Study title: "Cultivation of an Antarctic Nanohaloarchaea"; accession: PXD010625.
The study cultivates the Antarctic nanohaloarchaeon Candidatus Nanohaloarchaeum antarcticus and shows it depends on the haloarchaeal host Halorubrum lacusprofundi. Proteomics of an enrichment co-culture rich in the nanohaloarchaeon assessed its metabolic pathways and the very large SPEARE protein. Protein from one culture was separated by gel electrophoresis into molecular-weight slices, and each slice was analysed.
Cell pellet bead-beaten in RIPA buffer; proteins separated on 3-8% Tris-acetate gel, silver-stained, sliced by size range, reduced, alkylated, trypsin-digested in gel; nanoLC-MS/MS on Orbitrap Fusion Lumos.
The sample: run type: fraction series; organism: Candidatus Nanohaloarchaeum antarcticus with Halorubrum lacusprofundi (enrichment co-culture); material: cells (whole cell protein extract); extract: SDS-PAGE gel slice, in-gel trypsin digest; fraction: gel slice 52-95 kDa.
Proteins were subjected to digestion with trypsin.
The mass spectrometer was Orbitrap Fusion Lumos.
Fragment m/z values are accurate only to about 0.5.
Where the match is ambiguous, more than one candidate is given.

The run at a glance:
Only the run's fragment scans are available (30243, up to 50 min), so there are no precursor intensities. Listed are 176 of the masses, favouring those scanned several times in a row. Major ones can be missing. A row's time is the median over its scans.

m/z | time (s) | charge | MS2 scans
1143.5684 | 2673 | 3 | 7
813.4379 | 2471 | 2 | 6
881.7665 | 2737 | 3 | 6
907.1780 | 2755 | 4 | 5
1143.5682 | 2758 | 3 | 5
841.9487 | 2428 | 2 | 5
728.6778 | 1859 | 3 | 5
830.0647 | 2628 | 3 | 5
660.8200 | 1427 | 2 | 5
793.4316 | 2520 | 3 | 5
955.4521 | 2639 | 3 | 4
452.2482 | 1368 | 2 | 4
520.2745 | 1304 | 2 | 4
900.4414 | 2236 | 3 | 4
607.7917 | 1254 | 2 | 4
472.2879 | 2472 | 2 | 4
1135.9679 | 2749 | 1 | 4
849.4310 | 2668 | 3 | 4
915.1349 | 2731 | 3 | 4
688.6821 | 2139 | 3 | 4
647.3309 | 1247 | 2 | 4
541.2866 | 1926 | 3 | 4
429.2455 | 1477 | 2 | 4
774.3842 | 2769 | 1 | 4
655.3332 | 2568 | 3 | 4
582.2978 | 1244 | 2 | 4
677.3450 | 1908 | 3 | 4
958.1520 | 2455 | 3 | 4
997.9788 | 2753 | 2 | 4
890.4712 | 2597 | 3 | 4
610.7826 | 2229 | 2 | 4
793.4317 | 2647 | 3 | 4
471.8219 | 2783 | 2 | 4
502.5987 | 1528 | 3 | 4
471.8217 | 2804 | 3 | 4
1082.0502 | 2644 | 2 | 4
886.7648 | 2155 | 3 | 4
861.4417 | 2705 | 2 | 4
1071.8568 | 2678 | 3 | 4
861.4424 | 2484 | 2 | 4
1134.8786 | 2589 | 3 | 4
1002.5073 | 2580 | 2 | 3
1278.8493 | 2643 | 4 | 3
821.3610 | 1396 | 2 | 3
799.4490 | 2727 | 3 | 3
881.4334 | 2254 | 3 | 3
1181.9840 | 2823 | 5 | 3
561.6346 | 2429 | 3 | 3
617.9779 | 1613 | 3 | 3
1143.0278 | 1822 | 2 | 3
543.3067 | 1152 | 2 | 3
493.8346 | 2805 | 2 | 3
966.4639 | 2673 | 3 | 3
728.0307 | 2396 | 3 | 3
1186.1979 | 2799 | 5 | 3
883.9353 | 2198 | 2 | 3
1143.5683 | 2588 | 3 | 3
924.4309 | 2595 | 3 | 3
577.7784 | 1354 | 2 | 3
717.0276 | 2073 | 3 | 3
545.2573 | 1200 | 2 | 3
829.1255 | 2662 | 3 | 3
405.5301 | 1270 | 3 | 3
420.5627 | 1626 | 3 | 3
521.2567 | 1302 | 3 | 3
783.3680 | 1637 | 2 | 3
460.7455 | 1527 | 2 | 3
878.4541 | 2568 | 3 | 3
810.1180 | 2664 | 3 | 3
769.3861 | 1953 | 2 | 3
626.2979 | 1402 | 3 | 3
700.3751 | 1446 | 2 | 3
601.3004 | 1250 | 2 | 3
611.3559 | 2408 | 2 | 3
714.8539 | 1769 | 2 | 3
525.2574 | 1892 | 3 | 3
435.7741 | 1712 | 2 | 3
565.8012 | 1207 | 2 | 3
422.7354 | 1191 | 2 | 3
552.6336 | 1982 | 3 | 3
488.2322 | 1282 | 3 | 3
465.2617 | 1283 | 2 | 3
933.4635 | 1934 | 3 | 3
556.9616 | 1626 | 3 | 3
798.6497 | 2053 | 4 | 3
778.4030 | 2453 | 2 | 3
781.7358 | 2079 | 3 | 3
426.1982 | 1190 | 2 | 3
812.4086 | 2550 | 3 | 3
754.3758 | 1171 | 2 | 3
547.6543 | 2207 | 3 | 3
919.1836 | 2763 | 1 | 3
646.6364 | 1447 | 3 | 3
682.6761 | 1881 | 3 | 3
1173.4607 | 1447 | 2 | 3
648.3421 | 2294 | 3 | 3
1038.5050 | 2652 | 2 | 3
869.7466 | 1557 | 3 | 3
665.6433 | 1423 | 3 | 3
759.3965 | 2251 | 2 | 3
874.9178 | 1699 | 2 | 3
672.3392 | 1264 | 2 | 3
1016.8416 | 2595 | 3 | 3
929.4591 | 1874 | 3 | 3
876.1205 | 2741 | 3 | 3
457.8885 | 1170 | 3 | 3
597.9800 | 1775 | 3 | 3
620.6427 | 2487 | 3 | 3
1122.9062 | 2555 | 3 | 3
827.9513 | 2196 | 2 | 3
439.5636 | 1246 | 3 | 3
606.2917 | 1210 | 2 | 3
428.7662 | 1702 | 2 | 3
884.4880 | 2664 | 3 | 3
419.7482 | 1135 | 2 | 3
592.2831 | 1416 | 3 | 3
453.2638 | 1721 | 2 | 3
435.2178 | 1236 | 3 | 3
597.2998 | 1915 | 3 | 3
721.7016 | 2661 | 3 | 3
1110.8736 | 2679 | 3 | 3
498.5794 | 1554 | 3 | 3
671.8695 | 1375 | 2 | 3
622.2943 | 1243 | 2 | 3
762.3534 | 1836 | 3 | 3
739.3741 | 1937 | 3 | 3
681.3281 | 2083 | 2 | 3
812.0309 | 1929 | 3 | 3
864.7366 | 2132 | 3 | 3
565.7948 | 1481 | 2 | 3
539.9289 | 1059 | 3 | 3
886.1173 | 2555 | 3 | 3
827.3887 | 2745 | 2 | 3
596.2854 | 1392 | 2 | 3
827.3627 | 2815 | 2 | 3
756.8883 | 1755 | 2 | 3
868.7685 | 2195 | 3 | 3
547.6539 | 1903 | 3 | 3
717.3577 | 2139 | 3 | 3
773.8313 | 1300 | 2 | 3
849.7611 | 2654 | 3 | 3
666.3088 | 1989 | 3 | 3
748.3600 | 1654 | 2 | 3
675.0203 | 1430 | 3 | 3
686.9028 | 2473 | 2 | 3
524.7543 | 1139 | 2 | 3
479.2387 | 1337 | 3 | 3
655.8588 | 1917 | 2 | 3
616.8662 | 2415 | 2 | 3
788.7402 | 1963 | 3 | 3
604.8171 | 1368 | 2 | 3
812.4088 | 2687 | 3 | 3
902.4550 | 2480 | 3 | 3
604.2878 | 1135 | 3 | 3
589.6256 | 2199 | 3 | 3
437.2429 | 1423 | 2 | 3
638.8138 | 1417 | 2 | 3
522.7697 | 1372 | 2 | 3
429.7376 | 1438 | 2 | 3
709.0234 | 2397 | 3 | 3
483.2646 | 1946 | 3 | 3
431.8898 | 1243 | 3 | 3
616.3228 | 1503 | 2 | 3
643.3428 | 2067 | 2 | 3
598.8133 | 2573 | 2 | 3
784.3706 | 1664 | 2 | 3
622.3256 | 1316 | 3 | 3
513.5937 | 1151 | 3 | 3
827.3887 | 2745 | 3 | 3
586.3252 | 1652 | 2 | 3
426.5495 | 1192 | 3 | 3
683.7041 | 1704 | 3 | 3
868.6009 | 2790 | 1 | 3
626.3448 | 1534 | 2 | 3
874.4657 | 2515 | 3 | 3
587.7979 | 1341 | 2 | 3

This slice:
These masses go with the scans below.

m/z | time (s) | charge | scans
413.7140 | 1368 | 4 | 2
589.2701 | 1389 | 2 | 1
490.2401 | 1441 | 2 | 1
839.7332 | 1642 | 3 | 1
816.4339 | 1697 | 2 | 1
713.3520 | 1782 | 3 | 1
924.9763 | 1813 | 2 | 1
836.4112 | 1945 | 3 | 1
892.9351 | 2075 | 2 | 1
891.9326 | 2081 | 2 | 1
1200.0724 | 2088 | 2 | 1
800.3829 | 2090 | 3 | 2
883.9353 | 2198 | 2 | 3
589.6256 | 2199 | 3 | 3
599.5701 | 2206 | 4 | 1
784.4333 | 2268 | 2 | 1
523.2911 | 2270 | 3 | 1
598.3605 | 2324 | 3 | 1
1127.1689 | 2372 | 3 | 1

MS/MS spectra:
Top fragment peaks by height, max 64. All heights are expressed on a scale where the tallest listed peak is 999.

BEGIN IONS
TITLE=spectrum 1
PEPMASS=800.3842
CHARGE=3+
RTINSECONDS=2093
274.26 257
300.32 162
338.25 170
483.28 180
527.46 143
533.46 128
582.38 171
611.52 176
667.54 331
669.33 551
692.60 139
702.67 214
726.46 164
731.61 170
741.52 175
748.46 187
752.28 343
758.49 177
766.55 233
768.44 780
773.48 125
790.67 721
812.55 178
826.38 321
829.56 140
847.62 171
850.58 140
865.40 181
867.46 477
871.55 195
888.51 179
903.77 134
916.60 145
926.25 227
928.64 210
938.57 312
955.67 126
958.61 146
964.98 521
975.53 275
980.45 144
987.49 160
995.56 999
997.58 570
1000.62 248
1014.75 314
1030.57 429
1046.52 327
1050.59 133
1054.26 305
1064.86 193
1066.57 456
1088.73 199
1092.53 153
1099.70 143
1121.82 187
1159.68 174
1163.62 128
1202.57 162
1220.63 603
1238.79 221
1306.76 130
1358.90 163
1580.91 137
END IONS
Proposed peptides: {"AVEIQNDTEYGLAGAVVSEDYR": 0.99}
Peak assignments:
| m/z | ion |
|---|---|
| 300.32 | b_3 |
| 338.25 | y_2 |
| 582.38 | y_4 |
| 667.54 | b_12²⁺ |
| 669.33 | y_5 |
| 731.61 | b_14²⁺ |
| 768.44 | y_6 |
| 867.46 | y_7 |
| 871.55 | b_8 |
| 938.57 | y_8 |
| 964.98 | b_19-H2O²⁺ |
| 995.56 | y_9 |
| 1000.62 | b_9 |
| 1050.59 | y_19²⁺ |
| 1066.57 | y_10 |
| 1163.62 | b_10 |
| 1202.57 | b_11-H2O |
| 1220.63 | b_11 |

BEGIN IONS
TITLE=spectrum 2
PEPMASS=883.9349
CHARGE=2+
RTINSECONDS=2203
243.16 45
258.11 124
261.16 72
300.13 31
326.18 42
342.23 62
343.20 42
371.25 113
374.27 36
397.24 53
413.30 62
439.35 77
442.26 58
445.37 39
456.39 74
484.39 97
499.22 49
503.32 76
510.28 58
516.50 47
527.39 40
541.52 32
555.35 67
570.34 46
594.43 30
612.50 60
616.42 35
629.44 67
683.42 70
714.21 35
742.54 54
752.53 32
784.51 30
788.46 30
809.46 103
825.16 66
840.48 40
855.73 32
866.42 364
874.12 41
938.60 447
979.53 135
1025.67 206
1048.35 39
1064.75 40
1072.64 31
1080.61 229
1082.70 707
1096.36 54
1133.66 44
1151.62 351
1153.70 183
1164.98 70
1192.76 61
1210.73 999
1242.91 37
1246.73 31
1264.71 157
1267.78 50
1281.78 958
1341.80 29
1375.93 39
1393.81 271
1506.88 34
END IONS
Proposed peptides: {"MEIEIATIGGYEEVGR": 0.50, "MEIEIATLGGYEEVGR": 0.50}
I/L variants: identical fragment masses.
Peak assignments, taking the likeliest candidate:
| m/z | ion |
|---|---|
| 243.16 | b_2-H2O |
| 261.16 | b_2 |
| 374.27 | b_3 |
| 442.26 | y_4-H2O |
| 503.32 | b_4 |
| 616.42 | b_5 |
| 752.53 | y_6 |
| 788.46 | b_7 |
| 809.46 | y_7 |
| 866.42 | y_8 |
| 979.53 | y_9 |
| 1080.61 | y_10 |
| 1133.66 | y_11-H2O |
| 1151.62 | y_11 |
| 1246.73 | y_12-H2O |
| 1264.71 | y_12 |
| 1393.81 | y_13 |
| 1506.88 | y_14 |

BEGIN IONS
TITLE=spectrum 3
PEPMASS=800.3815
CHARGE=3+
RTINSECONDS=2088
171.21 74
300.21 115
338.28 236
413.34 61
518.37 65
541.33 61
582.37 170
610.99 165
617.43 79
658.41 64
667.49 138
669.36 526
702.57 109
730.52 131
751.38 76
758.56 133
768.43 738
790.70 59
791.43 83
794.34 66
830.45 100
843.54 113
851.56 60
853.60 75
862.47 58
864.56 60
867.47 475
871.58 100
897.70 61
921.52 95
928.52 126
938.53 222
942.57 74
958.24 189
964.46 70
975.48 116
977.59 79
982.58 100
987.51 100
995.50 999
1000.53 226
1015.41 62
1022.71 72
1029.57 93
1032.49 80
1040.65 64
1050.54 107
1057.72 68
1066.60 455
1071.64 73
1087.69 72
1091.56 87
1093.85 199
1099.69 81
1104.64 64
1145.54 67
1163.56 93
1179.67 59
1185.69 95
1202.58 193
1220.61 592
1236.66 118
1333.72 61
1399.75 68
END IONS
The same precursor as scan 1 and at about the same time. Recurring here: scan 1's y_4, y_5, y_6, y_7, y_8, y_9, y_10 and y_19²⁺.
Proposed peptides: {"AVEIQNDTEYGLAGAVVSEDYR": 0.99}
Peak assignments:
| m/z | ion |
|---|---|
| 171.21 | b_2 |
| 300.21 | b_3 |
| 338.28 | y_2 |
| 413.34 | b_4 |
| 541.33 | b_5 |
| 582.37 | y_4 |
| 610.99 | b_11²⁺ |
| 658.41 | b_12-H2O²⁺ |
| 667.49 | b_12²⁺ |
| 669.36 | y_5 |
| 751.38 | y_6-NH3 |
| 768.43 | y_6 |
| 843.54 | a_8 |
| 853.60 | b_8-H2O |
| 867.47 | y_7 |
| 871.58 | b_8 |
| 938.53 | y_8 |
| 977.59 | y_9-H2O |
| 982.58 | b_9-H2O |
| 995.50 | y_9 |
| 1000.53 | b_9 |
| 1022.71 | b_20-H2O²⁺ |
| 1050.54 | y_19²⁺ |
| 1066.60 | y_10 |
| 1145.54 | b_10-H2O |
| 1163.56 | b_10 |
| 1179.67 | y_11 |
| 1202.58 | b_11-H2O |
| 1220.61 | b_11 |
| 1236.66 | y_12 |
| 1333.72 | b_12 |
| 1399.75 | y_13 |

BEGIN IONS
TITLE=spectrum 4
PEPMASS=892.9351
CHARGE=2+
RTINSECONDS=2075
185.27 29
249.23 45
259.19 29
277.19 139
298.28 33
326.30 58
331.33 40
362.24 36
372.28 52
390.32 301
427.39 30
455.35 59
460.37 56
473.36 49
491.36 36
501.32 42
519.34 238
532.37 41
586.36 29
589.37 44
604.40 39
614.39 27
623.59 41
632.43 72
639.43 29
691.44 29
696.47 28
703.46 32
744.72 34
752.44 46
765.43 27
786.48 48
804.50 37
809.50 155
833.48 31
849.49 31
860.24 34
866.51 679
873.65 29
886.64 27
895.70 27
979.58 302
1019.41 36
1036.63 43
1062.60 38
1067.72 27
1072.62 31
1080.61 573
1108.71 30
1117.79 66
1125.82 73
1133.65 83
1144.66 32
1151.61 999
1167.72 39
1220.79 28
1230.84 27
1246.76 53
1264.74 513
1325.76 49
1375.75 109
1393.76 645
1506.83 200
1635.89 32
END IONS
Proposed peptides: {"M(+15.99)EIEIATLGGYEEVGR as its M+2 isotope": 0.65, "M(+15.99)EIEIATIGGYEEVGR as its M+2 isotope": 0.30}
I/L variants: identical fragment masses.
Peak assignments, taking the likeliest candidate:
| m/z | ion |
|---|---|
| 249.23 | a_2 |
| 259.19 | b_2-H2O |
| 277.19 | b_2 |
| 331.33 | y_3 |
| 362.24 | a_3 |
| 372.28 | b_3-H2O |
| 390.32 | b_3 |
| 460.37 | y_4 |
| 491.36 | a_4 |
| 501.32 | b_4-H2O |
| 519.34 | b_4 |
| 589.37 | y_5 |
| 604.40 | a_5 |
| 614.39 | b_5-H2O |
| 632.43 | b_5 |
| 703.46 | b_6 |
| 752.44 | y_6 |
| 786.48 | b_7-H2O |
| 804.50 | b_7 |
| 809.50 | y_7 |
| 849.49 | y_8-NH3 |
| 866.51 | y_8 |
| 979.58 | y_9 |
| 1062.60 | y_10-H2O |
| 1080.61 | y_10 |
| 1133.65 | y_11-H2O |
| 1151.61 | y_11 |
| 1246.76 | y_12-H2O |
| 1264.74 | y_12 |
| 1375.75 | y_13-H2O |
| 1393.76 | y_13 |
| 1506.83 | y_14 |
| 1635.89 | y_15 |

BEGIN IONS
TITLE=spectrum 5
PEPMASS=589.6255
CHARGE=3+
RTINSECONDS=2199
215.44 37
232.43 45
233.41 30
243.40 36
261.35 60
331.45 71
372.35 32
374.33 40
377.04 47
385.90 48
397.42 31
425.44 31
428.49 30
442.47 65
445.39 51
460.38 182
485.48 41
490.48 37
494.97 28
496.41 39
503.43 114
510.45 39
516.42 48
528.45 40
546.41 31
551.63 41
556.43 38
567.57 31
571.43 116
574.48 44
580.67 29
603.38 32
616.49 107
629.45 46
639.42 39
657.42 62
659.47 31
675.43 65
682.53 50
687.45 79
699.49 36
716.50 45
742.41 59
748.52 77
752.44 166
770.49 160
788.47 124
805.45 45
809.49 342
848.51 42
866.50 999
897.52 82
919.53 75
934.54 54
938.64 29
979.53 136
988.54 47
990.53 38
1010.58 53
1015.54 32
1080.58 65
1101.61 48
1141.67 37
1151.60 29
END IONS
Proposed peptides: {"MEIEIATIGGYEEVGR": 0.50, "MEIEIATLGGYEEVGR": 0.50}
I/L variants: identical fragment masses.
Peak assignments, taking the likeliest candidate:
| m/z | ion |
|---|---|
| 331.45 | y_3 |
| 374.33 | b_3 |
| 460.38 | y_4 |
| 490.48 | y_9²⁺ |
| 503.43 | b_4 |
| 571.43 | y_5-H2O |
| 616.49 | b_5 |
| 687.45 | b_6 |
| 752.44 | y_6 |
| 770.49 | b_7-H2O |
| 788.47 | b_7 |
| 809.49 | y_7 |
| 848.51 | y_8-H2O |
| 866.50 | y_8 |
| 979.53 | y_9 |
| 1015.54 | b_10 |
| 1080.58 | y_10 |
| 1151.60 | y_11 |

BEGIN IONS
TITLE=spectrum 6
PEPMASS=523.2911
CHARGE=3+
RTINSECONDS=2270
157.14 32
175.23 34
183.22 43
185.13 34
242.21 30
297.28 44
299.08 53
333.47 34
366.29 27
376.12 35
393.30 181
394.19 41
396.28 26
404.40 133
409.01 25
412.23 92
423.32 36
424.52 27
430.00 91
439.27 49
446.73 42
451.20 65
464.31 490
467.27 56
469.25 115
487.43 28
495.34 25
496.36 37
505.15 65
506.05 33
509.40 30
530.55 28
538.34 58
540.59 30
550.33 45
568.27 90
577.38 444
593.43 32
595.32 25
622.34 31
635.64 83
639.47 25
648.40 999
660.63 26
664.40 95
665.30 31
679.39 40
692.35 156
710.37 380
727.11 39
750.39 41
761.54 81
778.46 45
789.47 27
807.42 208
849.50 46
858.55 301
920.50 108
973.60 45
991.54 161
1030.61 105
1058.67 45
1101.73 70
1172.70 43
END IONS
Proposed peptides: {"AAVGPAAGDPIALAFAR": 0.99}
Peak assignments:
| m/z | ion |
|---|---|
| 157.14 | y_1-H2O |
| 175.23 | y_1 |
| 242.21 | b_3 |
| 393.30 | y_3 |
| 394.19 | y_3+i |
| 396.28 | b_5 |
| 404.40 | b_10²⁺ |
| 430.00 | y_8²⁺ |
| 439.27 | a_6 |
| 464.31 | y_4 |
| 467.27 | b_6 |
| 496.36 | b_12²⁺ |
| 538.34 | b_7 |
| 577.38 | y_5 |
| 595.32 | b_8 |
| 635.64 | y_13²⁺ |
| 648.40 | y_6 |
| 692.35 | b_9-H2O |
| 710.37 | b_9 |
| 761.54 | y_7 |
| 807.42 | b_10 |
| 858.55 | y_8 |
| 920.50 | b_11 |
| 973.60 | y_9 |
| 991.54 | b_12 |
| 1030.61 | y_10 |
| 1101.73 | y_11 |
| 1172.70 | y_12 |

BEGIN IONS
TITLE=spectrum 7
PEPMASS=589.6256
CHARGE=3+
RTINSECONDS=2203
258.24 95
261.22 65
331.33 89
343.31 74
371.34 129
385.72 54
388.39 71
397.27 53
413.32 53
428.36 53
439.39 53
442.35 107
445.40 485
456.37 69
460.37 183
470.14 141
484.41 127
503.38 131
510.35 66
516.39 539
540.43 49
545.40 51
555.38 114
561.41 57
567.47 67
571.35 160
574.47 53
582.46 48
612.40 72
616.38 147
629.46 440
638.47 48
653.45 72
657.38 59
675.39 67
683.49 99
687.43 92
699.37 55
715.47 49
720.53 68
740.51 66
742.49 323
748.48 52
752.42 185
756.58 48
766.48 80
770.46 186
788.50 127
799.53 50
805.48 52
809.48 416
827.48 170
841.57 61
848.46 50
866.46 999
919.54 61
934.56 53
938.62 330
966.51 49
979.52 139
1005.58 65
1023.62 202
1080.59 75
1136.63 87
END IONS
Proposed peptides: {"MEIEIATIGGYEEVGR": 0.50, "MEIEIATLGGYEEVGR": 0.50}
I/L variants: identical fragment masses.
Peak assignments, taking the likeliest candidate:
| m/z | ion |
|---|---|
| 261.22 | b_2 |
| 331.33 | y_3 |
| 442.35 | y_4-H2O or b_8-H2O²⁺ |
| 460.37 | y_4 |
| 503.38 | b_4 |
| 571.35 | y_5-H2O |
| 616.38 | b_5 |
| 687.43 | b_6 |
| 752.42 | y_6 |
| 770.46 | b_7-H2O |
| 788.50 | b_7 |
| 809.48 | y_7 |
| 848.46 | y_8-H2O |
| 866.46 | y_8 |
| 979.52 | y_9 |
| 1080.59 | y_10 |

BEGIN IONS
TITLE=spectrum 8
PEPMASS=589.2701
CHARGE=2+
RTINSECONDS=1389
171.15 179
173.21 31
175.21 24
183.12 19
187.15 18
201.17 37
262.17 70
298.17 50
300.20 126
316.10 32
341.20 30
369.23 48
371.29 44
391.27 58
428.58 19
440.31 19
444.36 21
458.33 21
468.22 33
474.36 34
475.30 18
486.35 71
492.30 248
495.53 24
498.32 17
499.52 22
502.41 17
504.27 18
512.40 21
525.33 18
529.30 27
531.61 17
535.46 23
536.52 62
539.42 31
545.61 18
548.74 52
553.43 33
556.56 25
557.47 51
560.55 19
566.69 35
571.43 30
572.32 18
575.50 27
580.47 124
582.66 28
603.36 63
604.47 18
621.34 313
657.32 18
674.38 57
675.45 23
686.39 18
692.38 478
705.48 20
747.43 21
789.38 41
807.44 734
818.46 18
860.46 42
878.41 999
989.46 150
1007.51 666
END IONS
Proposed peptides: {"GLEADAETESR": 0.99}
Peak assignments:
| m/z | ion |
|---|---|
| 171.15 | b_2 |
| 175.21 | y_1 |
| 262.17 | y_2 |
| 300.20 | b_3 |
| 371.29 | b_4 |
| 391.27 | y_3 |
| 458.33 | a_5 |
| 468.22 | b_5-H2O |
| 474.36 | y_4-H2O |
| 486.35 | b_5 |
| 492.30 | y_4 |
| 529.30 | a_6 |
| 539.42 | b_6-H2O |
| 580.47 | parent-H2O²⁺ |
| 603.36 | y_5-H2O |
| 604.47 | y_5-H2O+i |
| 621.34 | y_5 |
| 674.38 | y_6-H2O |
| 675.45 | y_6-H2O+i |
| 686.39 | b_7 |
| 692.38 | y_6 |
| 789.38 | y_7-H2O |
| 807.44 | y_7 |
| 860.46 | y_8-H2O |
| 878.41 | y_8 |
| 989.46 | y_9-H2O |
| 1007.51 | y_9 |

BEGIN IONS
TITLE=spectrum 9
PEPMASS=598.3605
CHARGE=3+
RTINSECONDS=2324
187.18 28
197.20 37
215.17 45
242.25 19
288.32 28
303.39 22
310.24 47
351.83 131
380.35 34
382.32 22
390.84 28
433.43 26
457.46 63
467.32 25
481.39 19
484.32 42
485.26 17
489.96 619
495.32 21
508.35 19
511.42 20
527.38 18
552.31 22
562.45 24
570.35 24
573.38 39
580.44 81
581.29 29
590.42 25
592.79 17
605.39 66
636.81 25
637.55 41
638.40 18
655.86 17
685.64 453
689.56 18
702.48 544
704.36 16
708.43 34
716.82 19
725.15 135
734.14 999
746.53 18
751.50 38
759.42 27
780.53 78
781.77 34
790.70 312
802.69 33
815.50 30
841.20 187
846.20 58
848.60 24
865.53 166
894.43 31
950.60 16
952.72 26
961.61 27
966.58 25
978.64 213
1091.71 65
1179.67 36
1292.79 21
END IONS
Proposed peptides: {"KLLEPGINLIPPFVSR": 0.99}
Peak assignments:
| m/z | ion |
|---|---|
| 242.25 | b_2 |
| 303.39 | y_5²⁺ |
| 351.83 | y_6²⁺ |
| 433.43 | b_8²⁺ |
| 467.32 | b_4-NH3 |
| 484.32 | b_4 |
| 485.26 | b_4+i |
| 489.96 | b_9²⁺ |
| 508.35 | y_4 |
| 605.39 | y_5 |
| 702.48 | y_6 |
| 751.50 | b_7 |
| 815.50 | y_7 |
| 865.53 | b_8 |
| 961.61 | b_9-NH3 |
| 978.64 | b_9 |
| 1091.71 | b_10 |
| 1292.79 | y_12-NH3 |

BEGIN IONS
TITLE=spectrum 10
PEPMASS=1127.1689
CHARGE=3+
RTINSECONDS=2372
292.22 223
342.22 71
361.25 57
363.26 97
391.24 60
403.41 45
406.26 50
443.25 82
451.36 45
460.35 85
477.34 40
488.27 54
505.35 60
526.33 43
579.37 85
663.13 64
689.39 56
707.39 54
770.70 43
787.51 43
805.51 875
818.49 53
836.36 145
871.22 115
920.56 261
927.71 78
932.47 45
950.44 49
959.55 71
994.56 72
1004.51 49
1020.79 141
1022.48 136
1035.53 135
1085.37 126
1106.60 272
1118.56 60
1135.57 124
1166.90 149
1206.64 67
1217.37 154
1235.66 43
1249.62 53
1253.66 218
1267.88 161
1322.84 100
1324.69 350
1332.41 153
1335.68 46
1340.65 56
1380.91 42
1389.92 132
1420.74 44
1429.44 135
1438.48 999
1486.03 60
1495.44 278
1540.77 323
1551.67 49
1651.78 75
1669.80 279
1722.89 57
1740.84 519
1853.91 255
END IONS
Proposed peptides: {"AGYVNPDETTYEWLAETDAFADDPEKFER": 0.99}
Peak assignments:
| m/z | ion |
|---|---|
| 292.22 | b_3 |
| 363.26 | a_4 |
| 391.24 | b_4 |
| 403.41 | y_6²⁺ |
| 451.36 | y_3 |
| 477.34 | a_5 |
| 488.27 | b_5-NH3 |
| 505.35 | b_5 |
| 579.37 | y_4 |
| 663.13 | y_11²⁺ |
| 689.39 | a_7 |
| 787.51 | y_6-H2O |
| 805.51 | y_6 |
| 818.49 | a_8 |
| 871.22 | y_15²⁺ |
| 920.56 | y_7 |
| 927.71 | y_16²⁺ |
| 1020.79 | y_17²⁺ |
| 1035.53 | y_8 |
| 1085.37 | y_18²⁺ |
| 1106.60 | y_9 |
| 1166.90 | y_19²⁺ |
| 1217.37 | y_20²⁺ |
| 1235.66 | y_10-H2O |
| 1253.66 | y_10 |
| 1267.88 | y_21²⁺ |
| 1324.69 | y_11 |
| 1332.41 | y_22²⁺ |
| 1340.65 | b_12 |
| 1389.92 | y_23²⁺ |
| 1429.44 | y_24-H2O²⁺ |
| 1438.48 | y_24²⁺ |
| 1495.44 | y_25²⁺ |
| 1540.77 | y_13 |
| 1651.78 | y_14-H2O |
| 1669.80 | y_14 |
| 1722.89 | y_15-H2O |
| 1740.84 | y_15 |
| 1853.91 | y_16 |

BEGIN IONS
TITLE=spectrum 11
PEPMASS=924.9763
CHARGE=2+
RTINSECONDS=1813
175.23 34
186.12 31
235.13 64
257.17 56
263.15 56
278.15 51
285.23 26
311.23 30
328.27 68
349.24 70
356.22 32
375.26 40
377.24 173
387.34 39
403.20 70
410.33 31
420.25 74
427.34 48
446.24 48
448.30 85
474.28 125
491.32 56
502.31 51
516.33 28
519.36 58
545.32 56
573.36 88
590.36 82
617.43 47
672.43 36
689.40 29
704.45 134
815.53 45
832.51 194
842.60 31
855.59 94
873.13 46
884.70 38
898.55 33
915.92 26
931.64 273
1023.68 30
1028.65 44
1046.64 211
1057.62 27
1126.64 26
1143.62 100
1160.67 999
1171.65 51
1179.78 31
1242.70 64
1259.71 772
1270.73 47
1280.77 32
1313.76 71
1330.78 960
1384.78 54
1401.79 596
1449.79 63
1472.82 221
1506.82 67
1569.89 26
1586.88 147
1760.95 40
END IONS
Proposed peptides: {"VYNAAAVNDVQSTELVR": 0.99}
Peak assignments:
| m/z | ion |
|---|---|
| 175.23 | y_1 |
| 235.13 | a_2 |
| 257.17 | y_2-NH3 |
| 263.15 | b_2 |
| 349.24 | a_3 |
| 377.24 | b_3 |
| 387.34 | y_3 |
| 420.25 | a_4 |
| 448.30 | b_4 |
| 491.32 | a_5 |
| 502.31 | b_5-NH3 |
| 516.33 | y_4 |
| 519.36 | b_5 |
| 573.36 | b_6-NH3 |
| 590.36 | b_6 |
| 617.43 | y_5 |
| 672.43 | b_7-NH3 |
| 689.40 | b_7 |
| 704.45 | y_6 |
| 815.53 | y_7-NH3 |
| 832.51 | y_7 |
| 931.64 | y_8 |
| 1028.65 | y_9-H2O |
| 1046.64 | y_9 |
| 1143.62 | y_10-NH3 |
| 1160.67 | y_10 |
| 1242.70 | y_11-NH3 |
| 1259.71 | y_11 |
| 1313.76 | y_12-NH3 |
| 1330.78 | y_12 |
| 1384.78 | y_13-NH3 |
| 1401.79 | y_13 |
| 1472.82 | y_14 |
| 1569.89 | y_15-NH3 |
| 1586.88 | y_15 |

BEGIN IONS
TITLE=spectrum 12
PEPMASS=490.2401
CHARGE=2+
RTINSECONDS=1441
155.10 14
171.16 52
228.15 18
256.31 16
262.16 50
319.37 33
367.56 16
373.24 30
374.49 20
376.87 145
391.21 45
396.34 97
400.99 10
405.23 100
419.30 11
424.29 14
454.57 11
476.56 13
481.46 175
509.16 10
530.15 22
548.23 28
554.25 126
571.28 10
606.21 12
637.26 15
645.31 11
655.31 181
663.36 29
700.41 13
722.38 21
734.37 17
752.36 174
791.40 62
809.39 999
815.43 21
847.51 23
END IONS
Proposed peptides: {"GIGPTYEDK": 0.99}
Peak assignments:
| m/z | ion |
|---|---|
| 171.16 | b_2 |
| 262.16 | y_2 |
| 373.24 | y_3-H2O |
| 376.87 | y_6²⁺ |
| 391.21 | y_3 |
| 396.34 | y_7-H2O²⁺ |
| 405.23 | y_7²⁺ |
| 481.46 | parent-H2O²⁺ |
| 554.25 | y_4 |
| 655.31 | y_5 |
| 752.36 | y_6 |
| 791.40 | y_7-H2O |
| 809.39 | y_7 |
| 815.43 | b_8-H2O |

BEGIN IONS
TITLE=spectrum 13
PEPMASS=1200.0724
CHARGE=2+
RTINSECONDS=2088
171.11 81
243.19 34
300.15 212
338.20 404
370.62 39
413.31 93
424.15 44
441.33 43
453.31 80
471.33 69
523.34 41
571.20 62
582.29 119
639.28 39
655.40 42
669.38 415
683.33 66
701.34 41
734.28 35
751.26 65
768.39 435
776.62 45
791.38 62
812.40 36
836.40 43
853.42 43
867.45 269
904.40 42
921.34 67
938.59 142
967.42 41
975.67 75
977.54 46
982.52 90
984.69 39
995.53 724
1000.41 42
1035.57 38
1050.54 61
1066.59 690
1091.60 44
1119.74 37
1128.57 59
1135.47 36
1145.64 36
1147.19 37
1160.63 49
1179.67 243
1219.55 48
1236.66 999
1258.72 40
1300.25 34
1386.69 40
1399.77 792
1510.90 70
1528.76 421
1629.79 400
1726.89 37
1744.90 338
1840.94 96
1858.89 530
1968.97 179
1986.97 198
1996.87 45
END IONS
Same neutral mass as scan 1, at another charge and at about the same time. Shared peaks include that scan's y_4, y_5, y_6, y_7, y_8, y_9, y_10 and y_19²⁺.
Proposed peptides: {"AVEIQNDTEYGLAGAVVSEDYR": 0.99}
Peak assignments:
| m/z | ion |
|---|---|
| 171.11 | b_2 |
| 300.15 | b_3 |
| 338.20 | y_2 |
| 413.31 | b_4 |
| 453.31 | y_3 |
| 523.34 | b_5-H2O |
| 582.29 | y_4 |
| 655.40 | b_6 |
| 669.38 | y_5 |
| 768.39 | y_6 |
| 853.42 | b_8-H2O |
| 867.45 | y_7 |
| 938.59 | y_8 |
| 977.54 | y_9-H2O |
| 982.52 | b_9-H2O |
| 995.53 | y_9 |
| 1000.41 | b_9 |
| 1050.54 | y_19²⁺ |
| 1066.59 | y_10 |
| 1135.47 | a_10 |
| 1145.64 | b_10-H2O |
| 1179.67 | y_11 |
| 1219.55 | y_12-NH3 |
| 1236.66 | y_12 |
| 1386.69 | b_13-H2O |
| 1399.77 | y_13 |
| 1510.90 | y_14-H2O |
| 1528.76 | y_14 |
| 1629.79 | y_15 |
| 1726.89 | y_16-H2O |
| 1744.90 | y_16 |
| 1840.94 | y_17-H2O |
| 1858.89 | y_17 |
| 1968.97 | y_18-H2O |
| 1986.97 | y_18 |

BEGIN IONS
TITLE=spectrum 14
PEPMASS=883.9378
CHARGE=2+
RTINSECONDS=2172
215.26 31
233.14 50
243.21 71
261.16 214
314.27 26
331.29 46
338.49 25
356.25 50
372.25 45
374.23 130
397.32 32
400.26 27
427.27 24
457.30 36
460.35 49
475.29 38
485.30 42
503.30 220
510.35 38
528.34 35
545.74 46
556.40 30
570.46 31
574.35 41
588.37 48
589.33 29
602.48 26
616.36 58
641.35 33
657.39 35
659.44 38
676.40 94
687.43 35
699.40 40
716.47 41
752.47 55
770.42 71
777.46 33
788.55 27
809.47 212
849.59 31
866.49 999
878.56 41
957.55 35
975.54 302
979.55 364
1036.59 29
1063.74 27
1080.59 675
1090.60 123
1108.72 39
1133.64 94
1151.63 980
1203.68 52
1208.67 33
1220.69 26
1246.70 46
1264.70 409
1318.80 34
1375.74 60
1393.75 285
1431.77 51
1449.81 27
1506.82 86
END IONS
Proposed peptides: {"MEIEIATIGGYEEVGR": 0.50, "MEIEIATLGGYEEVGR": 0.50}
I/L variants: identical fragment masses.
Peak assignments, taking the likeliest candidate:
| m/z | ion |
|---|---|
| 215.26 | y_2-NH3 |
| 233.14 | a_2 |
| 243.21 | b_2-H2O |
| 261.16 | b_2 |
| 314.27 | y_3-NH3 |
| 331.29 | y_3 |
| 356.25 | b_3-H2O |
| 374.23 | b_3 |
| 460.35 | y_4 |
| 475.29 | a_4 |
| 485.30 | b_4-H2O |
| 503.30 | b_4 |
| 588.37 | a_5 |
| 589.33 | y_5 |
| 616.36 | b_5 |
| 659.44 | a_6 |
| 687.43 | b_6 |
| 752.47 | y_6 |
| 770.42 | b_7-H2O |
| 788.55 | b_7 |
| 809.47 | y_7 |
| 866.49 | y_8 |
| 979.55 | y_9 |
| 1080.59 | y_10 |
| 1133.64 | y_11-H2O |
| 1151.63 | y_11 |
| 1246.70 | y_12-H2O |
| 1264.70 | y_12 |
| 1375.74 | y_13-H2O |
| 1393.75 | y_13 |
| 1506.82 | y_14 |

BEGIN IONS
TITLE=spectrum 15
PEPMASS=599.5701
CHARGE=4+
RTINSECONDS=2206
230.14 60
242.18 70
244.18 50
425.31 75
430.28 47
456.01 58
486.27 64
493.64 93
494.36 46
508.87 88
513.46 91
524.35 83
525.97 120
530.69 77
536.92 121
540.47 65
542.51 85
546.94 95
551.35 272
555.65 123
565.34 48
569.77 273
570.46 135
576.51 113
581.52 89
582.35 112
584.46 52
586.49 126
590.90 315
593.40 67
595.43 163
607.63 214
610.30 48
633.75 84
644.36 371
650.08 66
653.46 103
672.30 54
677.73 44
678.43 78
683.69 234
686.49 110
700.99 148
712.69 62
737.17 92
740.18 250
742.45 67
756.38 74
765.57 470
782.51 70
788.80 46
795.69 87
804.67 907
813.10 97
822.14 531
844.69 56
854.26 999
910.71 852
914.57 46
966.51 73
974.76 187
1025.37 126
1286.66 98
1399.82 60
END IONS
Proposed peptides: {"GTTSTQLVELVREAGAEEVHLR": 0.99}
Peak assignments:
| m/z | ion |
|---|---|
| 242.18 | b_3-H2O |
| 425.31 | y_3 |
| 430.28 | b_5-H2O |
| 524.35 | y_4 |
| 536.92 | y_14³⁺ |
| 565.34 | b_11²⁺ |
| 576.51 | b_6 |
| 595.43 | parent-H2O⁴⁺ |
| 607.63 | y_16³⁺ |
| 644.36 | y_17-H2O³⁺ |
| 653.46 | y_5 |
| 683.69 | y_12²⁺ |
| 740.18 | y_13²⁺ |
| 765.57 | y_6-NH3 |
| 782.51 | y_6 |
| 788.80 | b_8 |
| 795.69 | y_14-H2O²⁺ |
| 804.67 | y_14²⁺ |
| 854.26 | y_15²⁺ |
| 910.71 | y_8 or y_16²⁺ |
| 974.76 | y_17²⁺ |
| 1025.37 | y_18²⁺ |

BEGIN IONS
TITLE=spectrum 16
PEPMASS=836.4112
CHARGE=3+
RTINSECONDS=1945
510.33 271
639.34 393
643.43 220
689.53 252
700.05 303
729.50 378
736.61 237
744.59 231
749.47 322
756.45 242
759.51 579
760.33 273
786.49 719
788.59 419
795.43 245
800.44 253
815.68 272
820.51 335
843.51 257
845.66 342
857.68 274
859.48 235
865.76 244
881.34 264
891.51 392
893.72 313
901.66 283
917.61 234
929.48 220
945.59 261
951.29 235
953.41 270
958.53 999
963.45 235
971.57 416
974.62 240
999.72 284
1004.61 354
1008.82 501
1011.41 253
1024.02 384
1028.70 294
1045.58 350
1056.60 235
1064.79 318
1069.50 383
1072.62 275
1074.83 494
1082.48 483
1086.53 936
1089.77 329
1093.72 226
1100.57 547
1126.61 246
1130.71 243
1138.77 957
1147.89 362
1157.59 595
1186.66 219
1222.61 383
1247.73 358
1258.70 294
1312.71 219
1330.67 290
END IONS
Proposed peptides: {"MVPYDIVKNDN(+0.98)GDAWVEVKGEK": 0.65, "MVPYDIVKN(+0.98)DNGDAWVEVKGEK": 0.20, "other": 0.15}
Localization is not certain.
Peak assignments, taking the likeliest candidate:
| m/z | ion |
|---|---|
| 689.53 | y_6 |
| 788.59 | y_7 |
| 800.44 | b_7-H2O |
| 845.66 | y_15²⁺ |
| 929.48 | b_8-NH3 |
| 974.62 | y_8 or b_17²⁺ |
| 1008.82 | y_18²⁺ |
| 1024.02 | b_18²⁺ |
| 1045.58 | y_9 |

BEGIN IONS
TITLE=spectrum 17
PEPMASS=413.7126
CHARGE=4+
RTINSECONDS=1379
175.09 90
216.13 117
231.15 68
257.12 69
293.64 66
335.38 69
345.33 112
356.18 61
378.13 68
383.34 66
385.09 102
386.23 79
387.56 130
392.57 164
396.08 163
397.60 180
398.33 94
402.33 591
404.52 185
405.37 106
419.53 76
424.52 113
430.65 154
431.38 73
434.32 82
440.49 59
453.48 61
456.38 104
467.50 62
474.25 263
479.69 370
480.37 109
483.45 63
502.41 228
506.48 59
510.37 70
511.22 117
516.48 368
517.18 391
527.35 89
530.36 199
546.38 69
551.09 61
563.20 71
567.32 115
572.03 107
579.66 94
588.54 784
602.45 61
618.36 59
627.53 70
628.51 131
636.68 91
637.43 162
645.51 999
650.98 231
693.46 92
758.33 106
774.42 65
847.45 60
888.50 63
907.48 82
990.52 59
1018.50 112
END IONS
Proposed peptides: {"SQFNGDRGPYKGGIR": 0.99}
Peak assignments:
| m/z | ion |
|---|---|
| 175.09 | y_1 |
| 216.13 | b_2 |
| 345.33 | y_3 |
| 396.08 | y_7²⁺ |
| 402.33 | y_4 |
| 424.52 | y_8²⁺ |
| 479.69 | y_13³⁺ |
| 480.37 | b_9²⁺ |
| 502.41 | y_9²⁺ |
| 517.18 | b_5-NH3 |
| 530.36 | y_5 |
| 588.54 | y_11²⁺ |
| 645.51 | y_12²⁺ |
| 693.46 | y_6 |
| 847.45 | y_8 |

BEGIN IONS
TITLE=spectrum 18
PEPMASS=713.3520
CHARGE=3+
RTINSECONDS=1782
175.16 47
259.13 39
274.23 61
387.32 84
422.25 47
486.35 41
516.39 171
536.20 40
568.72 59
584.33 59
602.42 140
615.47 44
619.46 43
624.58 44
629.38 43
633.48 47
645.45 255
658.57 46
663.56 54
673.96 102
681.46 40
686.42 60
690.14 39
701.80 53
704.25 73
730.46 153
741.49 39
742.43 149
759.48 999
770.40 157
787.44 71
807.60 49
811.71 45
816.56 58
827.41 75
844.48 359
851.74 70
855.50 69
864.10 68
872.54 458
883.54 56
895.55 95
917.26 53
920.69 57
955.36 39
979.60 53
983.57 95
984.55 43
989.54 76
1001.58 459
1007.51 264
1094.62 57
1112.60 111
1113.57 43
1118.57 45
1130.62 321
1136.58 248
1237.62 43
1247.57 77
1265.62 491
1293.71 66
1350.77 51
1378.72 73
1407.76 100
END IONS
Proposed peptides: {"KTGESVQGGYEEINEEIVR as its M+1 isotope": 0.99}
Peak assignments:
| m/z | ion |
|---|---|
| 175.16 | y_1 |
| 274.23 | y_2 |
| 387.32 | y_3 |
| 486.35 | b_5-NH3 |
| 516.39 | y_4 |
| 568.72 | b_11²⁺ |
| 584.33 | b_6-H2O |
| 602.42 | b_6 |
| 633.48 | b_12²⁺ |
| 645.45 | y_5 |
| 730.46 | b_7 |
| 741.49 | y_6-H2O |
| 742.43 | y_6-NH3 |
| 759.48 | y_6 |
| 770.40 | b_8-NH3 |
| 787.44 | b_8 |
| 827.41 | b_9-NH3 |
| 844.48 | b_9 |
| 855.50 | y_7-NH3 |
| 872.54 | y_7 |
| 983.57 | y_8-H2O |
| 989.54 | b_10-H2O |
| 1001.58 | y_8 |
| 1007.51 | b_10 |
| 1112.60 | y_9-H2O |
| 1118.57 | b_11-H2O |
| 1130.62 | y_9 |
| 1136.58 | b_11 |
| 1247.57 | b_12-H2O |
| 1265.62 | b_12 |
| 1293.71 | y_10 |
| 1350.77 | y_11 |
| 1378.72 | b_13 |
| 1407.76 | y_12 |

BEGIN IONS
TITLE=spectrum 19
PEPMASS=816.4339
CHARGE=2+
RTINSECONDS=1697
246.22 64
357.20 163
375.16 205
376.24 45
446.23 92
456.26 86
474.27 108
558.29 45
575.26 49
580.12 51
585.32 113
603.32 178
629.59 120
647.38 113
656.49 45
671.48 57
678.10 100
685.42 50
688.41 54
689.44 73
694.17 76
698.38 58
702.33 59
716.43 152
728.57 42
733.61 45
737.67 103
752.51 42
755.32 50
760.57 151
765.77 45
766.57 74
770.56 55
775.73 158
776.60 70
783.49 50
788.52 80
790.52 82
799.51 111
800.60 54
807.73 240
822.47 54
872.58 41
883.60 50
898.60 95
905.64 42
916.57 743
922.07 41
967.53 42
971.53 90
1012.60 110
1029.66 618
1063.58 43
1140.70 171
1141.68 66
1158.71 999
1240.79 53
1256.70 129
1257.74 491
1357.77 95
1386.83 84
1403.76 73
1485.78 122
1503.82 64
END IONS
Proposed peptides: {"TGSEVEIVGLRDTQK": 0.99}
Peak assignments:
| m/z | ion |
|---|---|
| 246.22 | b_3 |
| 357.20 | b_4-H2O |
| 375.16 | b_4 |
| 376.24 | y_3 |
| 446.23 | a_5 |
| 456.26 | b_5-H2O |
| 474.27 | b_5 |
| 575.26 | a_6 |
| 580.12 | y_10²⁺ |
| 585.32 | b_6-H2O |
| 603.32 | b_6 |
| 629.59 | y_11²⁺ |
| 647.38 | y_5 |
| 688.41 | a_7 |
| 694.17 | y_12²⁺ |
| 698.38 | b_7-H2O |
| 716.43 | b_7 |
| 728.57 | y_13-H2O²⁺ |
| 737.67 | y_13²⁺ |
| 760.57 | y_6 |
| 799.51 | y_7-H2O |
| 800.60 | y_7-H2O+i |
| 807.73 | parent-H2O²⁺ |
| 872.58 | b_9 |
| 898.60 | y_8-H2O |
| 916.57 | y_8 |
| 967.53 | b_10-H2O |
| 1012.60 | y_9-NH3 |
| 1029.66 | y_9 |
| 1140.70 | y_10-H2O |
| 1158.71 | y_10 |
| 1240.79 | y_11-NH3 |
| 1256.70 | b_12 |
| 1257.74 | y_11 |
| 1357.77 | b_13 |
| 1386.83 | y_12 |
| 1485.78 | b_14 |

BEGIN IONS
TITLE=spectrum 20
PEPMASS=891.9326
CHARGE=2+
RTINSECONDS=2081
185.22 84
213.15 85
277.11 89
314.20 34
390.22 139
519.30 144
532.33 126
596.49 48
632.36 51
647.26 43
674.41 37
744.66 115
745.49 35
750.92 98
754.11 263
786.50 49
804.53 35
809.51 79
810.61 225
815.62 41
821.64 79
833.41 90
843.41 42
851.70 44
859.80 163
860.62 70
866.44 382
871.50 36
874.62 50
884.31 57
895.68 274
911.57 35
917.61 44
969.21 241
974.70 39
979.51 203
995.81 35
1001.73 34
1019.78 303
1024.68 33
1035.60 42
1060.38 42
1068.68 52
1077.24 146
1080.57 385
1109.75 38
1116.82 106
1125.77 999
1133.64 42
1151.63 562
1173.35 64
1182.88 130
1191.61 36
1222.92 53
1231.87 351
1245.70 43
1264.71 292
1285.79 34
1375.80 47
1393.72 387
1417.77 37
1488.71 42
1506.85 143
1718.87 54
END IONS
Proposed peptides: {"M(+15.99)EIEIATIGGYEEVGR": 0.50, "M(+15.99)EIEIATLGGYEEVGR": 0.50}
I/L variants: identical fragment masses.
Peak assignments, taking the likeliest candidate:
| m/z | ion |
|---|---|
| 277.11 | b_2 |
| 314.20 | y_3-NH3 |
| 390.22 | b_3 |
| 519.30 | b_4 |
| 632.36 | b_5 |
| 754.11 | y_14²⁺ |
| 786.50 | b_7-H2O |
| 804.53 | b_7 |
| 809.51 | y_7 |
| 866.44 | y_8 |
| 917.61 | b_8 |
| 974.70 | b_9 |
| 979.51 | y_9 |
| 1080.57 | y_10 |
| 1133.64 | y_11-H2O |
| 1151.63 | y_11 |
| 1264.71 | y_12 |
| 1375.80 | y_13-H2O |
| 1393.72 | y_13 |
| 1488.71 | y_14-H2O |
| 1506.85 | y_14 |

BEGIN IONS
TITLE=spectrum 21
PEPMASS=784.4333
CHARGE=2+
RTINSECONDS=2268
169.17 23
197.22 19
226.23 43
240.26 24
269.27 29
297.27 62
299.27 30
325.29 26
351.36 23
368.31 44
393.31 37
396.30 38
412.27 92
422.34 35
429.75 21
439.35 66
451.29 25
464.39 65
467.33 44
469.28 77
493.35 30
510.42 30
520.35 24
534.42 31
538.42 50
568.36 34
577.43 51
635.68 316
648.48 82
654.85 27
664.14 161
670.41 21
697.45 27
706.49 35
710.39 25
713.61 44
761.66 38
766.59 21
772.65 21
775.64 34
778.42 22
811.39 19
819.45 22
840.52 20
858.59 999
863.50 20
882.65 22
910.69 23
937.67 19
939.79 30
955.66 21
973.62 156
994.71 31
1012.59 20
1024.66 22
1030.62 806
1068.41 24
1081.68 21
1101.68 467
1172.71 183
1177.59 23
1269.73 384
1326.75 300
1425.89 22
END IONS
The same neutral mass as scan 6, at another charge and at about the same time. Shared peaks include scan 6's y_6, y_7, y_8, y_9, y_10, y_11, y_12 and y_13²⁺.
Proposed peptides: {"AAVGPAAGDPIALAFAR": 0.99}
Peak assignments:
| m/z | ion |
|---|---|
| 299.27 | b_4 |
| 368.31 | a_5 |
| 393.31 | y_3 |
| 396.30 | b_5 |
| 439.35 | a_6 |
| 464.39 | y_4 |
| 467.33 | b_6 |
| 510.42 | a_7 |
| 520.35 | b_7-H2O |
| 538.42 | b_7 |
| 635.68 | y_13²⁺ |
| 648.48 | y_6 |
| 664.14 | y_14²⁺ |
| 710.39 | b_9 |
| 713.61 | y_15²⁺ |
| 761.66 | y_7 |
| 775.64 | parent-H2O²⁺ |
| 858.59 | y_8 |
| 955.66 | y_9-H2O |
| 973.62 | y_9 |
| 1012.59 | y_10-H2O |
| 1030.62 | y_10 |
| 1101.68 | y_11 |
| 1172.71 | y_12 |
| 1269.73 | y_13 |
| 1326.75 | y_14 |
| 1425.89 | y_15 |

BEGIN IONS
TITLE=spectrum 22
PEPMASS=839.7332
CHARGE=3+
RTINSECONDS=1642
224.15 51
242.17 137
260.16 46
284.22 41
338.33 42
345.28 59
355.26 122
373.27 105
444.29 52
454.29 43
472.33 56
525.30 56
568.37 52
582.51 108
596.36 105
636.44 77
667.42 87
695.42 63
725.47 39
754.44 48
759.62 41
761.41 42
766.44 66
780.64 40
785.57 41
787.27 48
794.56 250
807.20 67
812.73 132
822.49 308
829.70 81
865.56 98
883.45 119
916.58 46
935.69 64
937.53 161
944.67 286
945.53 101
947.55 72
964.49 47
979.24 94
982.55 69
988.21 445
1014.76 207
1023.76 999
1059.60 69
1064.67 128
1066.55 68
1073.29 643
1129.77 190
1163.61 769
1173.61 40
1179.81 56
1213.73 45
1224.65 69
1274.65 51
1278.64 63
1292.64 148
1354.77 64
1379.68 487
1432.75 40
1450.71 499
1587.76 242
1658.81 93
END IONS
Proposed peptides: {"ASTLVASGTAAHASEPEDGENAIYR": 0.99}
Peak assignments:
| m/z | ion |
|---|---|
| 242.17 | b_3-H2O |
| 260.16 | b_3 |
| 338.33 | y_2 |
| 345.28 | a_4 |
| 355.26 | b_4-H2O |
| 373.27 | b_4 |
| 444.29 | a_5 |
| 454.29 | b_5-H2O |
| 472.33 | b_5 |
| 582.51 | y_10²⁺ |
| 636.44 | y_5 |
| 785.57 | y_14-H2O²⁺ |
| 794.56 | y_14²⁺ |
| 822.49 | y_7 |
| 829.70 | y_15²⁺ |
| 865.56 | y_16²⁺ |
| 937.53 | y_8 |
| 944.67 | y_18²⁺ |
| 979.24 | y_19-H2O²⁺ |
| 988.21 | y_19²⁺ |
| 1014.76 | y_20-H2O²⁺ |
| 1023.76 | y_20²⁺ |
| 1066.55 | y_9 |
| 1073.29 | y_21²⁺ |
| 1129.77 | y_22²⁺ |
| 1163.61 | y_10 |
| 1274.65 | y_11-H2O |
| 1292.64 | y_11 |
| 1354.77 | b_15 |
| 1379.68 | y_12 |
| 1432.75 | y_13-H2O |
| 1450.71 | y_13 |
| 1587.76 | y_14 |
| 1658.81 | y_15 |

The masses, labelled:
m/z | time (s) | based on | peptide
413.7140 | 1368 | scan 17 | SQFNGDRGPYKGGIR
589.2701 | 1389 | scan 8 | GLEADAETESR
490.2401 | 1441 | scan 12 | GIGPTYEDK
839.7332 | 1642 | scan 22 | ASTLVASGTAAHASEPEDGENAIYR
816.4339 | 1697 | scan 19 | TGSEVEIVGLRDTQK
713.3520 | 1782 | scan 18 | KTGESVQGGYEEINEEIVR as its M+1 isotope
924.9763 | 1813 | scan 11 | VYNAAAVNDVQSTELVR
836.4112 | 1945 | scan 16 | MVPYDIVKNDN(+0.98)GDAWVEVKGEK (site uncertain)
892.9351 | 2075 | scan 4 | M(+15.99)EIEIATLGGYEEVGR as its M+2 isotope (I or L uncertain)
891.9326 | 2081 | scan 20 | M(+15.99)EIEIATIGGYEEVGR (I or L uncertain)
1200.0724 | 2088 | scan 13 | AVEIQNDTEYGLAGAVVSEDYR
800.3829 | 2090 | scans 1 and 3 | AVEIQNDTEYGLAGAVVSEDYR
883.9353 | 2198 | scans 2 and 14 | MEIEIATIGGYEEVGR (I or L uncertain)
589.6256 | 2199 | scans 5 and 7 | MEIEIATIGGYEEVGR (I or L uncertain)
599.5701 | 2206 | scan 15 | GTTSTQLVELVREAGAEEVHLR
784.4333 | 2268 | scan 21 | AAVGPAAGDPIALAFAR
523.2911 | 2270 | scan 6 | AAVGPAAGDPIALAFAR
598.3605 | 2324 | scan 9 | KLLEPGINLIPPFVSR
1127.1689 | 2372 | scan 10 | AGYVNPDETTYEWLAETDAFADDPEKFER